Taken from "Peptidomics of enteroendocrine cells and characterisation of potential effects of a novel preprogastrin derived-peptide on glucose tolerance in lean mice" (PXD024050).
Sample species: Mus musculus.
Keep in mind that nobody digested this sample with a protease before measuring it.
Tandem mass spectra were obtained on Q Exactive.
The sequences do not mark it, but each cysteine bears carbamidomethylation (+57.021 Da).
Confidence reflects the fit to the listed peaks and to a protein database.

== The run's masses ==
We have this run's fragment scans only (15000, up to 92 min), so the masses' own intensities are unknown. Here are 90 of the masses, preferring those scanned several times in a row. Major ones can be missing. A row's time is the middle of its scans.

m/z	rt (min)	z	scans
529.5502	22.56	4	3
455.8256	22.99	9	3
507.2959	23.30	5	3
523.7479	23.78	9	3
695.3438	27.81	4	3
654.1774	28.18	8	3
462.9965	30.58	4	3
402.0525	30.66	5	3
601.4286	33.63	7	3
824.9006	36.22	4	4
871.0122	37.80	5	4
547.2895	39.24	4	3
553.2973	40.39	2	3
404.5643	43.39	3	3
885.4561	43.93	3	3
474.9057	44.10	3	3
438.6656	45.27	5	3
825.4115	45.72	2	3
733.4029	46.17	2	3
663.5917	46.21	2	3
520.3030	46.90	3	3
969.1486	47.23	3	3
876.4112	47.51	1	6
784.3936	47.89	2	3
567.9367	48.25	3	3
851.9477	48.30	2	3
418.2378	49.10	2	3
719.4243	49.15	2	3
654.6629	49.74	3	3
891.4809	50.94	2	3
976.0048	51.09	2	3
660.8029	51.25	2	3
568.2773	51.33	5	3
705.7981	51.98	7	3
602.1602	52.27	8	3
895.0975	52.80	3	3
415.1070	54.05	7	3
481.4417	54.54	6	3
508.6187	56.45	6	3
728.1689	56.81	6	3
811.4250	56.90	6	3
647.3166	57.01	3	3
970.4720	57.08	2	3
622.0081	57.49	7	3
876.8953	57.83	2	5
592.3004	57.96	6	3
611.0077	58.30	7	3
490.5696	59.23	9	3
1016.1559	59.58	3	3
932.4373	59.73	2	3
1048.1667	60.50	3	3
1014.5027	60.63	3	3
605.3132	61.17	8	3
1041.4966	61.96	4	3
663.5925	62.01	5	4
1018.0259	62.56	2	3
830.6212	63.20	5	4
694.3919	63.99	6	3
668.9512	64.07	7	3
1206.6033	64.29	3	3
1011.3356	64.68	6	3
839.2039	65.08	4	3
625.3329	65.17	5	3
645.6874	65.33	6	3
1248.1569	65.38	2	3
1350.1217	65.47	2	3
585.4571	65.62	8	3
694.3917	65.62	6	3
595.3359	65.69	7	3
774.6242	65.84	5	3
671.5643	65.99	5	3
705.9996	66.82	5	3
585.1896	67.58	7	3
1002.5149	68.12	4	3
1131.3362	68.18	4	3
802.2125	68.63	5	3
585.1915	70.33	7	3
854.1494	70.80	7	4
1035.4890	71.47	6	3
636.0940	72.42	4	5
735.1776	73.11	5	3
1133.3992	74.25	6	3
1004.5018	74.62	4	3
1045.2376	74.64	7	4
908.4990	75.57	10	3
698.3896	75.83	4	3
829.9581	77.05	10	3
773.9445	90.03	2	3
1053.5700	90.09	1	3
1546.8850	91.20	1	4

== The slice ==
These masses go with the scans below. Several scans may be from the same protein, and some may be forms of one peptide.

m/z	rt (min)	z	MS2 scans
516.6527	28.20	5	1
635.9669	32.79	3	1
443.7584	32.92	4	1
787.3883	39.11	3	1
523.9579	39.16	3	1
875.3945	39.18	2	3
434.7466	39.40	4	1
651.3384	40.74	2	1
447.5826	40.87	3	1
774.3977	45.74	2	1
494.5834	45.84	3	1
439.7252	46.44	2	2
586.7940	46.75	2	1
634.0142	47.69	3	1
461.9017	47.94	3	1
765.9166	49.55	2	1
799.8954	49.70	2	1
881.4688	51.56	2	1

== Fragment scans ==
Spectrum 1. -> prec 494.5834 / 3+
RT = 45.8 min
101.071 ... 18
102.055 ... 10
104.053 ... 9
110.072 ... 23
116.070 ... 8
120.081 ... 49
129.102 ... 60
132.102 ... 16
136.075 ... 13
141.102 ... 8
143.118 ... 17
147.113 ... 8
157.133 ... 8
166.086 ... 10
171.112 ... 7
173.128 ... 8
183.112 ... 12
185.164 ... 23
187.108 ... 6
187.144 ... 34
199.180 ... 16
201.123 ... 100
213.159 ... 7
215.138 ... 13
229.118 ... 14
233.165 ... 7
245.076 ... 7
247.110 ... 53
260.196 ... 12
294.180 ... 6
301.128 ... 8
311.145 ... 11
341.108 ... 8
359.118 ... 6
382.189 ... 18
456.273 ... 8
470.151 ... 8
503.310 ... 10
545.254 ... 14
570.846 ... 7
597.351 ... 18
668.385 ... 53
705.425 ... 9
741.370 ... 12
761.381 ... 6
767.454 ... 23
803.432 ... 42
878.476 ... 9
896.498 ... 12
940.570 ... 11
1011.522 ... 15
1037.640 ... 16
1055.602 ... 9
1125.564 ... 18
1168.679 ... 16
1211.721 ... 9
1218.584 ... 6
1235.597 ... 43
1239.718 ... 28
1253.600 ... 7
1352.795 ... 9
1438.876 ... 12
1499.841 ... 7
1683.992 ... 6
Best hit: DLQNDEVAFRKF
Estimated confidence: confident, 99%
Alternatives: n/a
Peak annotations: 101.071: imm(Q); 102.055: imm(E); 120.081: imm(F); 166.086: y1; 201.123: a2; 229.118: b2; 294.180: y2; 341.108: internal NDE-H2O; 359.118: internal NDE; 503.310: internal AFRK; 597.351: y4; 668.385: y5; 741.370: parent 2+; 767.454: y6; 896.498: y7; 1011.522: y8; 1125.564: y9

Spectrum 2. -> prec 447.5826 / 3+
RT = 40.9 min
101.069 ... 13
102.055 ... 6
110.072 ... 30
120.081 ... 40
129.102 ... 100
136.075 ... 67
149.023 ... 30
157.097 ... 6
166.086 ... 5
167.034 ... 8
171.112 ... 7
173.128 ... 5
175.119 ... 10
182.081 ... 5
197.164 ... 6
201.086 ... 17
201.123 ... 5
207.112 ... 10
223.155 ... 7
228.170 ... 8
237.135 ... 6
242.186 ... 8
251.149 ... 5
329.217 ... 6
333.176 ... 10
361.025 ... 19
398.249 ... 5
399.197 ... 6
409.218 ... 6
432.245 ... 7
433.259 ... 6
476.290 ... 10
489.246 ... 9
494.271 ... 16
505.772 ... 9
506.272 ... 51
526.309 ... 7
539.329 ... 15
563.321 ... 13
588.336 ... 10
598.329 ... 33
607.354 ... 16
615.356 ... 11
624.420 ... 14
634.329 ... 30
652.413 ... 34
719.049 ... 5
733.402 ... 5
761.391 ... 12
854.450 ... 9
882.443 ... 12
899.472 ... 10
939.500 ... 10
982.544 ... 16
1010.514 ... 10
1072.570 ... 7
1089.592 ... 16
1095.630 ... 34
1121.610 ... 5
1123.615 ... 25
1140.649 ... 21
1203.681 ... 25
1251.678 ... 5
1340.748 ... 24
Best hit: KLSFSYGRALQA
Estimated confidence: confident, 99%
Alternatives: n/a
Peak annotations: 120.081: imm(F); 136.075: imm(Y); 201.086: y2-NH3; 242.186: b2; 329.217: b3; 398.249: internal GRAL; 505.772: b9 2+; 563.321: b5; 598.329: y6-NH3; 615.356: y6; 761.391: y7-NH3; 939.500: b8; 1095.630: a10; 1123.615: b10; 1251.678: b11

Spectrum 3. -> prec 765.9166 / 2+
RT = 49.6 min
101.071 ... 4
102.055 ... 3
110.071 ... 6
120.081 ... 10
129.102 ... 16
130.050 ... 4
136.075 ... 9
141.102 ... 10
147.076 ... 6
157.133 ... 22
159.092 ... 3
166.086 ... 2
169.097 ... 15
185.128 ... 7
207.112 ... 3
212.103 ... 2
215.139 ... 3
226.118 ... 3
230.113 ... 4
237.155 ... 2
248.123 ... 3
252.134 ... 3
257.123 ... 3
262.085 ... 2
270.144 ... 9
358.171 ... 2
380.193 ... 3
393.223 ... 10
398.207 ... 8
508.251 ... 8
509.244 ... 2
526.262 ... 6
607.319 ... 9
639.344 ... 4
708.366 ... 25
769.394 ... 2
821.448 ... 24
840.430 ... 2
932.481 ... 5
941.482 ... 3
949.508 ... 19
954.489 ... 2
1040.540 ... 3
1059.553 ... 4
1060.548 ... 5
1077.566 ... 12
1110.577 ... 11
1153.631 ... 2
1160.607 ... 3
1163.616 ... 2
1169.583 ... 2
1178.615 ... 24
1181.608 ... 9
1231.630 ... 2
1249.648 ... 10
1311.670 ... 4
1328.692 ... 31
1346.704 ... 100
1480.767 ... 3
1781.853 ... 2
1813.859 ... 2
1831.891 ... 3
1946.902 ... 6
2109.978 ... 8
Best hit: AIPATQQLTVDRAF
Estimated confidence: confident, 99%
Alternatives: n/a
Peak annotations: 101.071: imm(Q); 120.081: imm(F); 141.102: internal PA-CO; 157.133: a2; 166.086: y1; 169.097: internal PA; 185.128: b2; 212.103: internal TQ-H2O; 215.139: internal LT; 230.113: internal TQ; 252.134: internal PAT-H2O; 257.123: internal QQ; 270.144: internal PAT; 358.171: internal TQQ; 393.223: y3; 508.251: y4; 526.262: internal PATQQ; 607.319: y5; 639.344: b12-NH3 2+; 708.366: y6; 821.448: y7; 932.481: y8-NH3; 949.508: y8; 1059.553: y9-H2O; 1060.548: y9-NH3; 1077.566: y9; 1160.607: y10-H2O; 1178.615: y10; 1231.630: y11-H2O; 1249.648: y11; 1328.692: y12-H2O; 1346.704: y12

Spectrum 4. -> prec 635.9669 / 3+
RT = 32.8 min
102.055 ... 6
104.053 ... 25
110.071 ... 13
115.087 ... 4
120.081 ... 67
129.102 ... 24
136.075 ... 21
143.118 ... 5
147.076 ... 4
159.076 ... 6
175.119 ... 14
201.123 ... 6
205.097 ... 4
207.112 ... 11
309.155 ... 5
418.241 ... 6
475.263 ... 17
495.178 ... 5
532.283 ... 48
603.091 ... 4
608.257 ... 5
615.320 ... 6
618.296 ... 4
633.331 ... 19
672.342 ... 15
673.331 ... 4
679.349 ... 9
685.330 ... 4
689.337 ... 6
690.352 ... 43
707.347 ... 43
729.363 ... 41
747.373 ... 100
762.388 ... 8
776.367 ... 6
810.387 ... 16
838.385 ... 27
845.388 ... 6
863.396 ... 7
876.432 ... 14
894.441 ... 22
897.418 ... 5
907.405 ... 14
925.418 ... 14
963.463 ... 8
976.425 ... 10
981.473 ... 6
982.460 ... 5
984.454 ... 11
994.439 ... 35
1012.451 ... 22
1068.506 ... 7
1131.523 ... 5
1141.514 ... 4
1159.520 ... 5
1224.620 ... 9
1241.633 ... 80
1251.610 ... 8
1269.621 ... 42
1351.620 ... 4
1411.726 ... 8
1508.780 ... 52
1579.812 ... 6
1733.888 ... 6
Best hit: YRQTSAMSSFGGTGGGSVR
Estimated confidence: confident, 99%
Alternatives: n/a
Peak annotations: 104.053: imm(M); 120.081: imm(F); 136.075: imm(Y); 159.076: internal SA; 175.119: y1; 205.097: internal FG; 418.241: y4; 475.263: y5; 532.283: y6; 615.320: y7-H2O; 618.296: b5-H2O; 633.331: y7; 672.342: y8-H2O; 673.331: y8-NH3; 679.349: a6; 689.337: b6-H2O; 690.352: y8; 707.347: b6; 729.363: y9-H2O; 747.373: y9; 810.387: a7; 838.385: b7; 863.396: y18-NH3 2+; 876.432: y10-H2O; 894.441: y10; 897.418: a8; 907.405: b8-H2O; 925.418: b8; 963.463: y11-H2O; 981.473: y11; 984.454: a9; 994.439: b9-H2O; 1012.451: b9; 1068.506: y12; 1131.523: a10; 1141.514: b10-H2O; 1159.520: b10

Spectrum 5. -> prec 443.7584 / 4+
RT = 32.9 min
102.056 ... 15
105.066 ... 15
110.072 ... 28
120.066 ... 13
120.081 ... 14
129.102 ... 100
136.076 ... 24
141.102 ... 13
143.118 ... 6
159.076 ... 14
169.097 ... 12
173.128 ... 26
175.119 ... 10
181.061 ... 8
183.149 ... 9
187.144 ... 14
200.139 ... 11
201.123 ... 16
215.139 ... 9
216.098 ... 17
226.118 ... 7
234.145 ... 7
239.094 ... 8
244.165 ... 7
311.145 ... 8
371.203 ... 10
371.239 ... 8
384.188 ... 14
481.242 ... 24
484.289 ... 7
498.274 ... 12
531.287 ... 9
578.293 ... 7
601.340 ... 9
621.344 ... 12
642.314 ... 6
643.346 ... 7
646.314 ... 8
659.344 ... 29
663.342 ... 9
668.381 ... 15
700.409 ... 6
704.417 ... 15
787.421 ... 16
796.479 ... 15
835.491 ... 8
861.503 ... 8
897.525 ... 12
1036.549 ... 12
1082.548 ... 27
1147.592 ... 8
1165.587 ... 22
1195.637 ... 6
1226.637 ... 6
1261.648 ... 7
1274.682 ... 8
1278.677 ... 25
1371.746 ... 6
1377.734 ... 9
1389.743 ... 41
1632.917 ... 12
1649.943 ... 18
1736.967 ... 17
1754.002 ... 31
Best hit: NIRNIGKTLVTRTQGT
Estimated confidence: fairly confident, 90%
Alternatives: n/a
Peak annotations: 102.056: y1-H2O; 120.066: y1; 159.076: y2-H2O; 200.139: a2; 498.274: b4; 646.314: y6-NH3; 663.342: y6; 668.381: b6; 796.479: b7; 897.525: b8; 1371.746: y13-NH3

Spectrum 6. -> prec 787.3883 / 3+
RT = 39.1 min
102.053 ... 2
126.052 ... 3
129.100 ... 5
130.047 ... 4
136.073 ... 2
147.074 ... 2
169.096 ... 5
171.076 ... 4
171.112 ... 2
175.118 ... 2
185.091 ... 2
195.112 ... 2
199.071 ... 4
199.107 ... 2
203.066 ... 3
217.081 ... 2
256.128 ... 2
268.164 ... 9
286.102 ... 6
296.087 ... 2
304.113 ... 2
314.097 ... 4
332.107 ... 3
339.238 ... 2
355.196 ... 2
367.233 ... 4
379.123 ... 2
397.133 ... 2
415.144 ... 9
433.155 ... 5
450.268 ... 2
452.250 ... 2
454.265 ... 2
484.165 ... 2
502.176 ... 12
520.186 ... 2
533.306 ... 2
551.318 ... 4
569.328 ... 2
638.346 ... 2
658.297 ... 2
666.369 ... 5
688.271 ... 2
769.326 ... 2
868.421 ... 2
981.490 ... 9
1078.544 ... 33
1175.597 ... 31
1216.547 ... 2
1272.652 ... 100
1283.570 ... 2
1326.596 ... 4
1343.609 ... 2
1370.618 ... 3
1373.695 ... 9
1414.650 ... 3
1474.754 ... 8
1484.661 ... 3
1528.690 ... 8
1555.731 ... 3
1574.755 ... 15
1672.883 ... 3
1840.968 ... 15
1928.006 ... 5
Best hit: (+42.01)-SSDTSPAVVTTPPPPSMPHKER
Estimated confidence: confident, 99%
Alternatives: n/a
Peak annotations: 102.053: a1; 130.047: b1; 169.096: internal PA; 171.112: internal AV; 175.118: y1; 185.091: internal SP; 195.112: internal PP; 199.071: b2-H2O; 199.107: internal TP; 203.066: internal SD; 217.081: b2; 256.128: internal SPA; 268.164: internal PAV; 304.113: a3; 314.097: b3-H2O; 332.107: b3; 355.196: internal SPAV; 367.233: internal PAVV; 415.144: b4-H2O; 433.155: b4; 502.176: b5-H2O; 520.186: b5; 569.328: internal PAVVTT; 666.369: y5; 688.271: b7; 981.490: y8; 1078.544: y9; 1175.597: y10; 1272.652: y11; 1373.695: y12; 1474.754: y13; 1672.883: y15; 1840.968: y17; 1928.006: y18

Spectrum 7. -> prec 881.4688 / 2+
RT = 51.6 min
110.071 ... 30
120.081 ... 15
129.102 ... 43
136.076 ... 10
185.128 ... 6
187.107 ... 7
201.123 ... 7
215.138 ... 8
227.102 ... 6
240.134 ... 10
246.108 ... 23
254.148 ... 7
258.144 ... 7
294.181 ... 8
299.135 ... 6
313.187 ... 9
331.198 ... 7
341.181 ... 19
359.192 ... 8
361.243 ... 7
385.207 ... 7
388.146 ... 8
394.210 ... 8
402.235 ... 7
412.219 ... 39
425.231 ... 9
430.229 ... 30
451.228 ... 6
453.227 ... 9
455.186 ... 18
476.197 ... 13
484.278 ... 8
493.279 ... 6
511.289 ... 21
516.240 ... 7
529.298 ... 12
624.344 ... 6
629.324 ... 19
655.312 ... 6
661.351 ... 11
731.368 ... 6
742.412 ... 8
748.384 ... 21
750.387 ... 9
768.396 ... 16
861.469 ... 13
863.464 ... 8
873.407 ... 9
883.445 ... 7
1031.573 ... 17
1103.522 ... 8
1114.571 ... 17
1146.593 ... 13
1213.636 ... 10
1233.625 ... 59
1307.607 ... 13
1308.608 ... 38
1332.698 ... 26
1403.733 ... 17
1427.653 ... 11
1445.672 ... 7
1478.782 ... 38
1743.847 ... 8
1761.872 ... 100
Best hit: SGTLAVSDGLLSGNEKIT
Estimated confidence: confident, 99%
Alternatives: n/a
Peak annotations: 215.138: y2-H2O; 240.134: internal AVS-H2O; 246.108: b3; 258.144: internal AVS; 331.198: a4; 341.181: b4-H2O; 359.192: b4; 361.243: y3; 388.146: internal SGNE; 402.235: a5; 412.219: b5-H2O; 430.229: b5; 511.289: b6-H2O; 529.298: b6; 661.351: y6; 748.384: y7; 861.469: y8; 883.445: b10-H2O; 1031.573: y10; 1146.593: y11; 1233.625: y12; 1332.698: y13; 1403.733: y14

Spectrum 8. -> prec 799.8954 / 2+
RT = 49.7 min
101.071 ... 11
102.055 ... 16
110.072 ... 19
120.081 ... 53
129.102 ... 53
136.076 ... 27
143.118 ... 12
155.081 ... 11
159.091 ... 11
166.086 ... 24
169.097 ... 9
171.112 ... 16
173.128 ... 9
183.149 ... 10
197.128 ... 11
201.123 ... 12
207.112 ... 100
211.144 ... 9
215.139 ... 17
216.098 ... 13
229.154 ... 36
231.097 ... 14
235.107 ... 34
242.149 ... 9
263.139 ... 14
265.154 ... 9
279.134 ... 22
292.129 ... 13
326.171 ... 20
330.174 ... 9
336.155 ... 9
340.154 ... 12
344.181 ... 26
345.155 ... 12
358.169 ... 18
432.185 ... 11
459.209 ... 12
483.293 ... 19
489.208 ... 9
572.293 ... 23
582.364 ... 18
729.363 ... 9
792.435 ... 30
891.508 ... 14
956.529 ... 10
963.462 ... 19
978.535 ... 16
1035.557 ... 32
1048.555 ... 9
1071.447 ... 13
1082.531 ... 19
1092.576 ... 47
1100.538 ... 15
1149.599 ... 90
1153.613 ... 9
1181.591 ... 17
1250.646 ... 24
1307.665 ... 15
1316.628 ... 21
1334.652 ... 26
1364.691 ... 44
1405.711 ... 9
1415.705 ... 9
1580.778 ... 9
Best hit: SFGGTGGGSVRIGSGGVF
Estimated confidence: confident, 99%
Alternatives: n/a
Peak annotations: 120.081: imm(F); 143.118: internal IG-CO; 166.086: y1; 171.112: internal IG; 207.112: a2; 216.098: internal GGT; 235.107: b2; 265.154: y2; 292.129: b3; 432.185: b5-H2O; 489.208: b6-H2O; 792.435: y8; 891.508: y9; 963.462: b11; 978.535: y10; 1035.557: y11; 1092.576: y12; 1149.599: y13; 1250.646: y14; 1307.665: y15; 1316.628: b16-H2O; 1334.652: b16; 1364.691: y16; 1415.705: b17-H2O

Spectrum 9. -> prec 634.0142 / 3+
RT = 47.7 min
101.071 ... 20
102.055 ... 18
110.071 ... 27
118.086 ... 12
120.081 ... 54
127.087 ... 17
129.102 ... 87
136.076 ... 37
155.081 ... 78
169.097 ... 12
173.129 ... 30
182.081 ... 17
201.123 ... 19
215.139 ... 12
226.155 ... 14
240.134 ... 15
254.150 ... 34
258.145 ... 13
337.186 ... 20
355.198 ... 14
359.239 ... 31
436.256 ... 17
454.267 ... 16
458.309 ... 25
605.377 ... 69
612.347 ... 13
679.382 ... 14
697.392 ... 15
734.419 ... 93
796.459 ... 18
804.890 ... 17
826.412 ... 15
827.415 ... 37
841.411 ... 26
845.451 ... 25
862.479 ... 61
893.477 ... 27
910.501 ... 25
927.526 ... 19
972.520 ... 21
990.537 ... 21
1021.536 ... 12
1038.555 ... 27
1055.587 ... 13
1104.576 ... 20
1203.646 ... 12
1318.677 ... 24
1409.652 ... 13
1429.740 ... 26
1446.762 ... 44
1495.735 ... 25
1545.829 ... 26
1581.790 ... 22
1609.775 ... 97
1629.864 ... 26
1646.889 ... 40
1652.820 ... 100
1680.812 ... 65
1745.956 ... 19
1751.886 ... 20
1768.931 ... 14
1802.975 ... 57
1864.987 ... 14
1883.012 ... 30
Best hit: PGVTVKDVNQQEFVRAL
Estimated confidence: confident, 99%
Alternatives: n/a
Peak annotations: 101.071: imm(Q); 102.055: imm(E); 120.081: imm(F); 127.087: a2; 155.081: b2; 173.129: internal VT-CO; 201.123: internal VT; 226.155: a3; 240.134: internal GVT-H2O; 254.150: b3; 258.145: internal GVT; 337.186: b4-H2O; 355.198: b4; 359.239: y3; 436.256: b5-H2O; 454.267: b5; 458.309: y4; 605.377: y5; 679.382: b7-H2O; 697.392: b7; 734.419: y6; 796.459: b8; 845.451: y7-NH3; 862.479: y7; 893.477: b9-NH3; 910.501: b9; 972.520: y8-H2O; 990.537: y8; 1021.536: b10-NH3; 1038.555: b10; 1104.576: y9; 1203.646: y10; 1318.677: y11; 1429.740: y12-NH3; 1446.762: y12; 1545.829: y13; 1629.864: y14-NH3; 1646.889: y14; 1745.956: y15; 1768.931: b16; 1802.975: y16

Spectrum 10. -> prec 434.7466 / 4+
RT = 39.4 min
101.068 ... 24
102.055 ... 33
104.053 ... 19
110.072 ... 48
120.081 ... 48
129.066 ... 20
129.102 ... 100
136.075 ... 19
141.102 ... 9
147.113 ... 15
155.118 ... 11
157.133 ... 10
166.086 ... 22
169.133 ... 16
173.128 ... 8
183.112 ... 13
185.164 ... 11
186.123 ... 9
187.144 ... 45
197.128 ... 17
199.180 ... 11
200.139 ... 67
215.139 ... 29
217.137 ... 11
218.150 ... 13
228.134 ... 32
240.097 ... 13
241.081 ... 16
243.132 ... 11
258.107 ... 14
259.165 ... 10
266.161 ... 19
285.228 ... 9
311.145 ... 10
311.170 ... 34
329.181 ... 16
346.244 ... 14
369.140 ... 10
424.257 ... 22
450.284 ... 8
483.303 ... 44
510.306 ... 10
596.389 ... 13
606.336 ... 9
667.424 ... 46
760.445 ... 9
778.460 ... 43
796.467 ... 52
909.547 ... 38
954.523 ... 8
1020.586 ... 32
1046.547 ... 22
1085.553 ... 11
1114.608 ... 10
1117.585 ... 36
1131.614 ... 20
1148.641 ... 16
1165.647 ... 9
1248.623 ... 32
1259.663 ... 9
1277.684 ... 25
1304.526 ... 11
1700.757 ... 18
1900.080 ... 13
Best hit: NITLQEQIEAIHKAK
Estimated confidence: confident, 99%
Alternatives: n/a
Peak annotations: 102.055: imm(E); 110.072: imm(H); 129.102: y1-H2O; 147.113: y1; 187.144: internal IT-CO; 197.128: internal IT-H2O; 200.139: a2; 215.139: internal IT; 218.150: y2; 228.134: b2; 240.097: internal QE-H2O; 243.132: internal IE; 258.107: internal QE; 266.161: y7 3+; 311.170: b3-H2O; 329.181: b3; 346.244: y3; 424.257: b4-H2O; 450.284: internal AIHK; 483.303: y4; 510.306: y9-H2O 2+; 596.389: y5; 667.424: y6; 778.460: y7-H2O; 796.467: y7; 909.547: y8; 1020.586: y9-NH3; 1148.641: y10-H2O; 1277.684: y11-NH3

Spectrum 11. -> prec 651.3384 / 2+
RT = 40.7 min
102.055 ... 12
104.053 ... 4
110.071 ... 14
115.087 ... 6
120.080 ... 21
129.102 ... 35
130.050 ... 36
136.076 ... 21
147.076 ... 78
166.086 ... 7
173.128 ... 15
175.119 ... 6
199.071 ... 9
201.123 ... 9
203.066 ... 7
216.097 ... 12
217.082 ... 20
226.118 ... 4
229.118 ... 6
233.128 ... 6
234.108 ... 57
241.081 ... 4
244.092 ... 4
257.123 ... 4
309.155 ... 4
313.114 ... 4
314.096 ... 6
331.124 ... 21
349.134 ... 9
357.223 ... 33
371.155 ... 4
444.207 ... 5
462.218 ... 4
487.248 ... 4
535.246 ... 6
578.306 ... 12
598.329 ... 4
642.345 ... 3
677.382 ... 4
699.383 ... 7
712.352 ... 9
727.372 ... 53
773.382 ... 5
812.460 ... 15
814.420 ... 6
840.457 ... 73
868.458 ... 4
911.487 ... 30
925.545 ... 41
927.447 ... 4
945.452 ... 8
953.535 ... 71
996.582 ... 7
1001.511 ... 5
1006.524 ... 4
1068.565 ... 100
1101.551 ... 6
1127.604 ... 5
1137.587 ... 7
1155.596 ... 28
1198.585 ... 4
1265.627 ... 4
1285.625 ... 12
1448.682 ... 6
Best hit: SLRPGSELLDSQ
Estimated confidence: confident, 99%
Alternatives: n/a
Peak annotations: 102.055: imm(E); 130.050: y1-NH3; 147.076: y1; 173.128: a2; 201.123: b2; 203.066: internal DS; 216.097: y2-H2O; 217.082: y2-NH3; 229.118: internal LD; 234.108: y2; 331.124: y3-H2O; 349.134: y3; 357.223: b3; 371.155: internal PGSE; 444.207: y4-H2O; 462.218: y4; 578.306: b11 2+; 598.329: b6; 727.372: b7; 812.460: a8; 840.457: b8; 925.545: a9; 927.447: y9-H2O; 945.452: y9; 953.535: b9; 1068.565: b10; 1101.551: y10; 1127.604: a11; 1137.587: b11-H2O; 1155.596: b11

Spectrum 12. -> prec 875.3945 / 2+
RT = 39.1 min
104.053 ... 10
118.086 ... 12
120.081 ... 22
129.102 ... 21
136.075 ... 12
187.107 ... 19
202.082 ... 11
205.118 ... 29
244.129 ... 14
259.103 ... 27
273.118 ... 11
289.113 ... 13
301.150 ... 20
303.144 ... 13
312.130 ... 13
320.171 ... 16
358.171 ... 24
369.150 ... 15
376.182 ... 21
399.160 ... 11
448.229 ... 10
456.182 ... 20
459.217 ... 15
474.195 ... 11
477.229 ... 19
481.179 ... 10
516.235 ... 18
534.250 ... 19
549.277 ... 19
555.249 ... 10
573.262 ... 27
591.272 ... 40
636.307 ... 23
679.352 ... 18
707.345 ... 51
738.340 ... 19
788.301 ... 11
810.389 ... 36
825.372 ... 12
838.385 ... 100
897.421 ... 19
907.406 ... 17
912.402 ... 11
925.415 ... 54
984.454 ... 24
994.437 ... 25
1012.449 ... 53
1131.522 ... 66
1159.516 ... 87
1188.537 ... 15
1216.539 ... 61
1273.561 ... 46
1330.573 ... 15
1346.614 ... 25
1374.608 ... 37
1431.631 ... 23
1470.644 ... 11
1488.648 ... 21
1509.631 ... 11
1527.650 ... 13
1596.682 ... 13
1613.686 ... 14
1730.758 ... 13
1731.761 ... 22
Compared with scan 4, this peptide measures about 156.10 Da lighter. Recurring here: that scan's b6, b7, b8, b9 and b10. Moved by the same mass: scan 4's y6 to 376.182 (y5 here), y7 to 477.229 (y6 here), y8 to 534.250 (y7 here), y9 to 591.272 (y8 here), y10 to 738.340 (y9 here).
Best hit: YRQTSAMSSFGGTGGGSV
Estimated confidence: confident, 99%
Alternatives: n/a
Peak annotations: 104.053: imm(M); 118.086: y1; 120.081: imm(F); 136.075: imm(Y); 187.107: y2-H2O; 202.082: internal GGS; 205.118: y2; 244.129: y3-H2O; 259.103: internal GGGS; 273.118: internal GGTG; 301.150: y4-H2O; 303.144: b2-NH3; 320.171: b2; 358.171: y5-H2O; 376.182: y5; 448.229: b3; 459.217: y6-H2O; 477.229: y6; 516.235: y7-H2O; 534.250: y7; 549.277: b4; 573.262: y8-H2O; 591.272: y8; 636.307: b5; 679.352: a6; 707.345: b6; 738.340: y9; 810.389: a7; 825.372: y10; 838.385: b7; 897.421: a8; 907.406: b8-H2O; 912.402: y11; 925.415: b8; 984.454: a9; 994.437: b9-H2O; 1012.449: b9; 1131.522: a10; 1159.516: b10; 1188.537: a11; 1216.539: b11; 1273.561: b12; 1346.614: a13; 1374.608: b13; 1431.631: b14; 1470.644: b15-H2O; 1488.648: b15; 1527.650: b16-H2O

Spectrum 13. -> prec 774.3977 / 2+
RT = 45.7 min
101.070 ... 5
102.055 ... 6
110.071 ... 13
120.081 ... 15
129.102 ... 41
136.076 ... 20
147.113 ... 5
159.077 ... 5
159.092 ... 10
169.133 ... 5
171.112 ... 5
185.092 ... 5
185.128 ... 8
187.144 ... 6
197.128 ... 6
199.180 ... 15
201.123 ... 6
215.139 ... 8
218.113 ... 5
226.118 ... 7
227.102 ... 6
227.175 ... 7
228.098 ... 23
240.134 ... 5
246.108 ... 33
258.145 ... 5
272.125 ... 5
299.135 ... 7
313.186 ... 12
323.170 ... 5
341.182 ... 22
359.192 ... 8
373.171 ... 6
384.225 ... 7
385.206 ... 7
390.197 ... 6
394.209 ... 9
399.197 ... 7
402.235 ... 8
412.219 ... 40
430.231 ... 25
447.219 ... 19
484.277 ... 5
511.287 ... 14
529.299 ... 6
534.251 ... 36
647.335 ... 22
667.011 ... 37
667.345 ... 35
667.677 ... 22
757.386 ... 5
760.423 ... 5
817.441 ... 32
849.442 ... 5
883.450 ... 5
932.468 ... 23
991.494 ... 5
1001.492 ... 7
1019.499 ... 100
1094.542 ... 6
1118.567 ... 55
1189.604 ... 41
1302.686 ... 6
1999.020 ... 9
Relative to scan 7, this peptide measures about 214.14 Da lighter. Recurring here: scan 7's b3, b4, b5 and b6. Shifted by that mass: that scan's y6 to 447.219 (y4 here), y7 to 534.251 (y5 here), y8 to 647.335 (y6 here), y10 to 817.441 (y8 here), y11 to 932.468 (y9 here).
Best hit: SGTLAVSDGLLSGNEK
Estimated confidence: confident, 99%
Alternatives: n/a
Peak annotations: 102.055: imm(E); 129.102: y1-H2O; 147.113: y1; 159.077: internal GT; 171.112: internal AV; 185.128: internal LA; 187.144: internal TL-CO; 197.128: internal TL-H2O; 199.180: internal LL-CO; 201.123: internal LS; 215.139: internal TL; 218.113: a3; 227.175: internal LL; 228.098: b3-H2O; 246.108: b3; 258.145: y2-H2O; 341.182: b4-H2O; 359.192: b4; 373.171: y3-NH3; 390.197: y3; 402.235: a5; 412.219: b5-H2O; 430.231: b5; 447.219: y4; 511.287: b6-H2O; 529.299: b6; 534.251: y5; 647.335: y6; 760.423: y7; 817.441: y8; 883.450: b10-H2O; 932.468: y9; 1001.492: y10-H2O; 1019.499: y10; 1118.567: y11; 1189.604: y12; 1302.686: y13

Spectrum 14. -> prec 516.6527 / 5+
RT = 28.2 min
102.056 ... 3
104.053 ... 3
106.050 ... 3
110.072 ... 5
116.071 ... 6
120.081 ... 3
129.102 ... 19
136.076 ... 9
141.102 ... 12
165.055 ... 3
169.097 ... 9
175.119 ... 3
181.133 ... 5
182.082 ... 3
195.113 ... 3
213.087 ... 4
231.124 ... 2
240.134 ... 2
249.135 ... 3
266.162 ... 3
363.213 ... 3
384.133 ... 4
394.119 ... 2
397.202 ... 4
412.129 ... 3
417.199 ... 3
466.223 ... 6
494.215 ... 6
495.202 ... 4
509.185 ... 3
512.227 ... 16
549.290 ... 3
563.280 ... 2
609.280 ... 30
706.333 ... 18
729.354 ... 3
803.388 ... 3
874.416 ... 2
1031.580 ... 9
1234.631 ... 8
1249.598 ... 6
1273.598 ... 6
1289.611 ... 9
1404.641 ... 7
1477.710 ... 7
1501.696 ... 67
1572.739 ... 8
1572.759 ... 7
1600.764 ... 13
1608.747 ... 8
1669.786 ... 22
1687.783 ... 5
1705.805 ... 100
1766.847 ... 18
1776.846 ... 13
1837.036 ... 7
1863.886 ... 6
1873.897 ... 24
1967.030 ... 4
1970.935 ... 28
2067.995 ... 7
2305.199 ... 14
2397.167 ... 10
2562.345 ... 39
Best hit: KHMDPPPAPMQDRSPSPRHPDVS
Estimated confidence: confident, 99%
Alternatives: n/a
Peak annotations: 104.053: imm(M); 106.050: y1; 110.072: imm(H); 141.102: internal PA-CO; 169.097: internal PA; 195.113: internal PP; 213.087: internal DP; 249.135: b2-NH3; 266.162: b2; 384.133: internal HMD; 397.202: b3; 417.199: y4; 494.215: b4-H2O; 495.202: b4-NH3; 512.227: b4; 609.280: b5; 706.333: b6; 803.388: b7; 874.416: b8; 1234.631: y11; 1477.710: y13; 1501.696: b13; 1608.747: y14; 1687.783: y15-H2O; 1705.805: y15; 1776.846: y16; 1873.897: y17; 1970.935: y18; 2067.995: y19

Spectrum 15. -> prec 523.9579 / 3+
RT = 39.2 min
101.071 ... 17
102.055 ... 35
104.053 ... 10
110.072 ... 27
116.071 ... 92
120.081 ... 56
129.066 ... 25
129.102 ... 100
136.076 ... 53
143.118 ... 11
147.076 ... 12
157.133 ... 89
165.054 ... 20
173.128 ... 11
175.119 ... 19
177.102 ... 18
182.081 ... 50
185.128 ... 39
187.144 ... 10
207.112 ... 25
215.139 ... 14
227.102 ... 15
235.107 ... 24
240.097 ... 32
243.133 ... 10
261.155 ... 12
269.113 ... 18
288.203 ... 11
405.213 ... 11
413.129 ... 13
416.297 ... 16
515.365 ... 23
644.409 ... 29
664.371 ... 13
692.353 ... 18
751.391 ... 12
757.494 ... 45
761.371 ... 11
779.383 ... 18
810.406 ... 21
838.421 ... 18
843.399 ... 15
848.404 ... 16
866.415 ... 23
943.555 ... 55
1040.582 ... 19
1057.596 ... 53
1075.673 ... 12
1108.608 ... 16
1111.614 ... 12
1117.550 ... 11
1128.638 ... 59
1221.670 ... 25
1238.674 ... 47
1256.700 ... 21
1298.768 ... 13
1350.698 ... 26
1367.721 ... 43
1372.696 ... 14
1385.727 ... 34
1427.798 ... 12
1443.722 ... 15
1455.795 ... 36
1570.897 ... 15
Best hit: ALEQANGELEVKIR
Estimated confidence: confident, 99%
Alternatives: n/a
Peak annotations: 101.071: imm(Q); 102.055: imm(E); 157.133: a2; 175.119: y1; 185.128: b2; 288.203: y2; 416.297: y3; 515.365: y4; 644.409: y5; 757.494: y6; 943.555: y8; 1057.596: y9; 1111.614: y10-NH3; 1128.638: y10; 1238.674: y11-H2O; 1256.700: y11; 1367.721: y12-H2O; 1385.727: y12

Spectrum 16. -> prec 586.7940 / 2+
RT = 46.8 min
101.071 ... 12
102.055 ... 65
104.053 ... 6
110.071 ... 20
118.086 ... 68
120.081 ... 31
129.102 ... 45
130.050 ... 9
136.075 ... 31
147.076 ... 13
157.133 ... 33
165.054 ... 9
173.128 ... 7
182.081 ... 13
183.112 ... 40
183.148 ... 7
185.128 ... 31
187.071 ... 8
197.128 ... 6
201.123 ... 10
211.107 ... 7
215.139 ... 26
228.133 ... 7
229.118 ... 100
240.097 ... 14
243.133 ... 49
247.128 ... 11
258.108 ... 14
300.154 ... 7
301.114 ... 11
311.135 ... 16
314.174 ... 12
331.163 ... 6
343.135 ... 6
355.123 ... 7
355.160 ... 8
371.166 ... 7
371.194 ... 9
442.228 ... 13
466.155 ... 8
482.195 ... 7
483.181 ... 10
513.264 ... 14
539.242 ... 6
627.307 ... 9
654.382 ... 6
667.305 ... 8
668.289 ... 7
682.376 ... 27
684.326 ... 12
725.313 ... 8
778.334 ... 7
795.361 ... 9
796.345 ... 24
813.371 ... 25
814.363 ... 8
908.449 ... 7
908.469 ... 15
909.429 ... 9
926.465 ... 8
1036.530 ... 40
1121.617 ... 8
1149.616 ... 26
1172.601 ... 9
Relative to scan 15, this peptide measures about 397.28 Da lighter. Recurring here: that scan's b2. Shifted by that mass: scan 15's y4 to 118.086 (y1 here), y5 to 247.128 (y2 here).
Best hit: ALEQANGELEV
Estimated confidence: confident, 99%
Alternatives: n/a
Peak annotations: 101.071: imm(Q); 102.055: imm(E); 118.086: y1; 157.133: a2; 185.128: b2; 229.118: y2-H2O; 247.128: y2; 300.154: internal GEL; 301.114: internal NGE; 314.174: b3; 371.166: internal QANG; 371.194: internal LEQ; 442.228: b4; 513.264: b5; 627.307: b6; 667.305: b7-NH3; 684.326: b7; 795.361: b8-H2O; 796.345: b8-NH3; 813.371: b8; 908.449: b9-H2O; 909.429: b9-NH3; 926.465: b9

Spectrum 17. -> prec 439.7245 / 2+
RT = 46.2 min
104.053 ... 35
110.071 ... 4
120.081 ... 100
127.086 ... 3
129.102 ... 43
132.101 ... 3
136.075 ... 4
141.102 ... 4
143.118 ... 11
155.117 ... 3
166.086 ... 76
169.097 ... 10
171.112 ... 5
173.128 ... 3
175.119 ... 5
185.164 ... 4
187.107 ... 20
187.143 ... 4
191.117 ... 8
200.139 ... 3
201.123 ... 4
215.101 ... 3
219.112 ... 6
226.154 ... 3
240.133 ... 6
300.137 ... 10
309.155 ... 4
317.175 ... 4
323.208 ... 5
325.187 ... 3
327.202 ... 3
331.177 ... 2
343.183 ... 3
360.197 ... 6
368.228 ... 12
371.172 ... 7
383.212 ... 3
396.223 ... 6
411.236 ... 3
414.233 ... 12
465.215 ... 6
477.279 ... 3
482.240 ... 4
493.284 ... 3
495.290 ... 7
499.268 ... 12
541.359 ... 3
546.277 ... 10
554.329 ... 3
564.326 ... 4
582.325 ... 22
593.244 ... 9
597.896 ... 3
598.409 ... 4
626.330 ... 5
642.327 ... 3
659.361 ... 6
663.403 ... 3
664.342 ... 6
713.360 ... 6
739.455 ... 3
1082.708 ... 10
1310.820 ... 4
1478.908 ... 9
Best hit: DVKAPAMF
Estimated confidence: fairly confident, 90%
Alternatives: n/a
Peak annotations: 104.053: imm(M); 120.081: imm(F); 141.102: internal AP-CO; 166.086: y1; 169.097: internal AP; 187.107: a2; 200.139: internal KA; 215.101: b2; 240.133: internal APA; 300.137: internal PAM; 325.187: b3-H2O; 368.228: internal KAPA; 371.172: internal APAM; 396.223: b4-H2O; 414.233: b4; 465.215: y4; 554.329: a6; 582.325: b6; 664.342: y6; 713.360: b7

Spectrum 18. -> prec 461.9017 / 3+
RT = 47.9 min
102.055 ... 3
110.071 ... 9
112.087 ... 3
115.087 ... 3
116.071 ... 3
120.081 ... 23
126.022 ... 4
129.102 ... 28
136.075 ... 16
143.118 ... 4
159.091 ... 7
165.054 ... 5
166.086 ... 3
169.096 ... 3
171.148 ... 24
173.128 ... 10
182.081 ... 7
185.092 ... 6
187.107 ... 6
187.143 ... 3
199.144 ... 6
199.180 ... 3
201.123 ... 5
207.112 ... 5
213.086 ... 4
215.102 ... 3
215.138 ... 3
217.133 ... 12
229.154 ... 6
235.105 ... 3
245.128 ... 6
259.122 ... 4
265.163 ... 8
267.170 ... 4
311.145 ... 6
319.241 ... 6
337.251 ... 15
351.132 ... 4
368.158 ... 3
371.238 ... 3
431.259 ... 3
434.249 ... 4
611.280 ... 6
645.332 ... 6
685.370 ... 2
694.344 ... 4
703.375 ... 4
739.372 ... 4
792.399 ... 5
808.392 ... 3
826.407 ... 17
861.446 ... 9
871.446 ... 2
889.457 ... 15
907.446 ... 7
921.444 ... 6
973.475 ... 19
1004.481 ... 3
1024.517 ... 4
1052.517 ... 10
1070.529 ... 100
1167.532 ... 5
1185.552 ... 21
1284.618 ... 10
Best hit: VVDPFSKKDWY
Estimated confidence: confident, 99%
Alternatives: n/a
Peak annotations: 120.081: imm(F); 136.075: imm(Y); 159.091: imm(W); 171.148: a2; 182.081: y1; 185.092: internal DP-CO; 187.107: internal VD-CO; 199.144: b2; 207.112: internal FS-CO; 213.086: internal DP; 215.102: internal VD; 217.133: internal PF-CO; 235.105: internal FS; 245.128: internal PF; 368.158: y2; 611.280: y4; 703.375: internal PFSKKD; 739.372: y5; 808.392: y6-H2O; 826.407: y6; 973.475: y7; 1052.517: y8-H2O; 1070.529: y8; 1167.532: y9-H2O; 1185.552: y9; 1284.618: y10

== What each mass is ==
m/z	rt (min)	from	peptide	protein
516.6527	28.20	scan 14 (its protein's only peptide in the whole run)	KHMDPPPAPMQDRSPSPRHPDVS	Map1b (rests on one peptide)
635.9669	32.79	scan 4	YRQTSAMSSFGGTGGGSVR	Krt19 (or a close relative)
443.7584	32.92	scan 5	NIRNIGKTLVTRTQGT	Rps3a
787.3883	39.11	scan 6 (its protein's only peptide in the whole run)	(+42.01)-SSDTSPAVVTTPPPPSMPHKER	Add3 (rests on one peptide)
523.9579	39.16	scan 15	ALEQANGELEVKIR	Krt19 (or a close relative)
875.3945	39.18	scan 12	YRQTSAMSSFGGTGGGSV	Krt19 (or a close relative)
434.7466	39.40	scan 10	NITLQEQIEAIHKAK	Sf3a1
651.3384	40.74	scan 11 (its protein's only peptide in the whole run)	SLRPGSELLDSQ	Coro2a (rests on one peptide)
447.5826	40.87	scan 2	KLSFSYGRALQA	Aldob
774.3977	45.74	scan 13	SGTLAVSDGLLSGNEK	Krt19 (or a close relative)
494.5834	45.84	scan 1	DLQNDEVAFRKF	Rps3a
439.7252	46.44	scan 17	DVKAPAMF	Rps3a
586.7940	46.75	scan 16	ALEQANGELEV	Krt19 (or a close relative)
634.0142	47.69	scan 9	PGVTVKDVNQQEFVRAL	Rps19
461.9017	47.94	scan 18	VVDPFSKKDWY	Rps3a
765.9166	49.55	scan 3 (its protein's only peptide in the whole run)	AIPATQQLTVDRAF	Nid2 (rests on one peptide)
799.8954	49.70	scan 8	SFGGTGGGSVRIGSGGVF	Krt19 (or a close relative)
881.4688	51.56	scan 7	SGTLAVSDGLLSGNEKIT	Krt19 (or a close relative)

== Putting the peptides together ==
- Scans 1, 5, 17 and 18: 4 peptides of Small ribosomal subunit protein eS1 (Rps3a, P97351). These scans cover residues 21-55 and 73-84 of its 264 residues.
- Scans 4, 7, 8, 12, 13, 15 and 16: 7 peptides of Keratin, type I cytoskeletal 19 (Krt19, P19001). These scans cover residues 6-31, 69-86 and 103-116 of its 403 residues.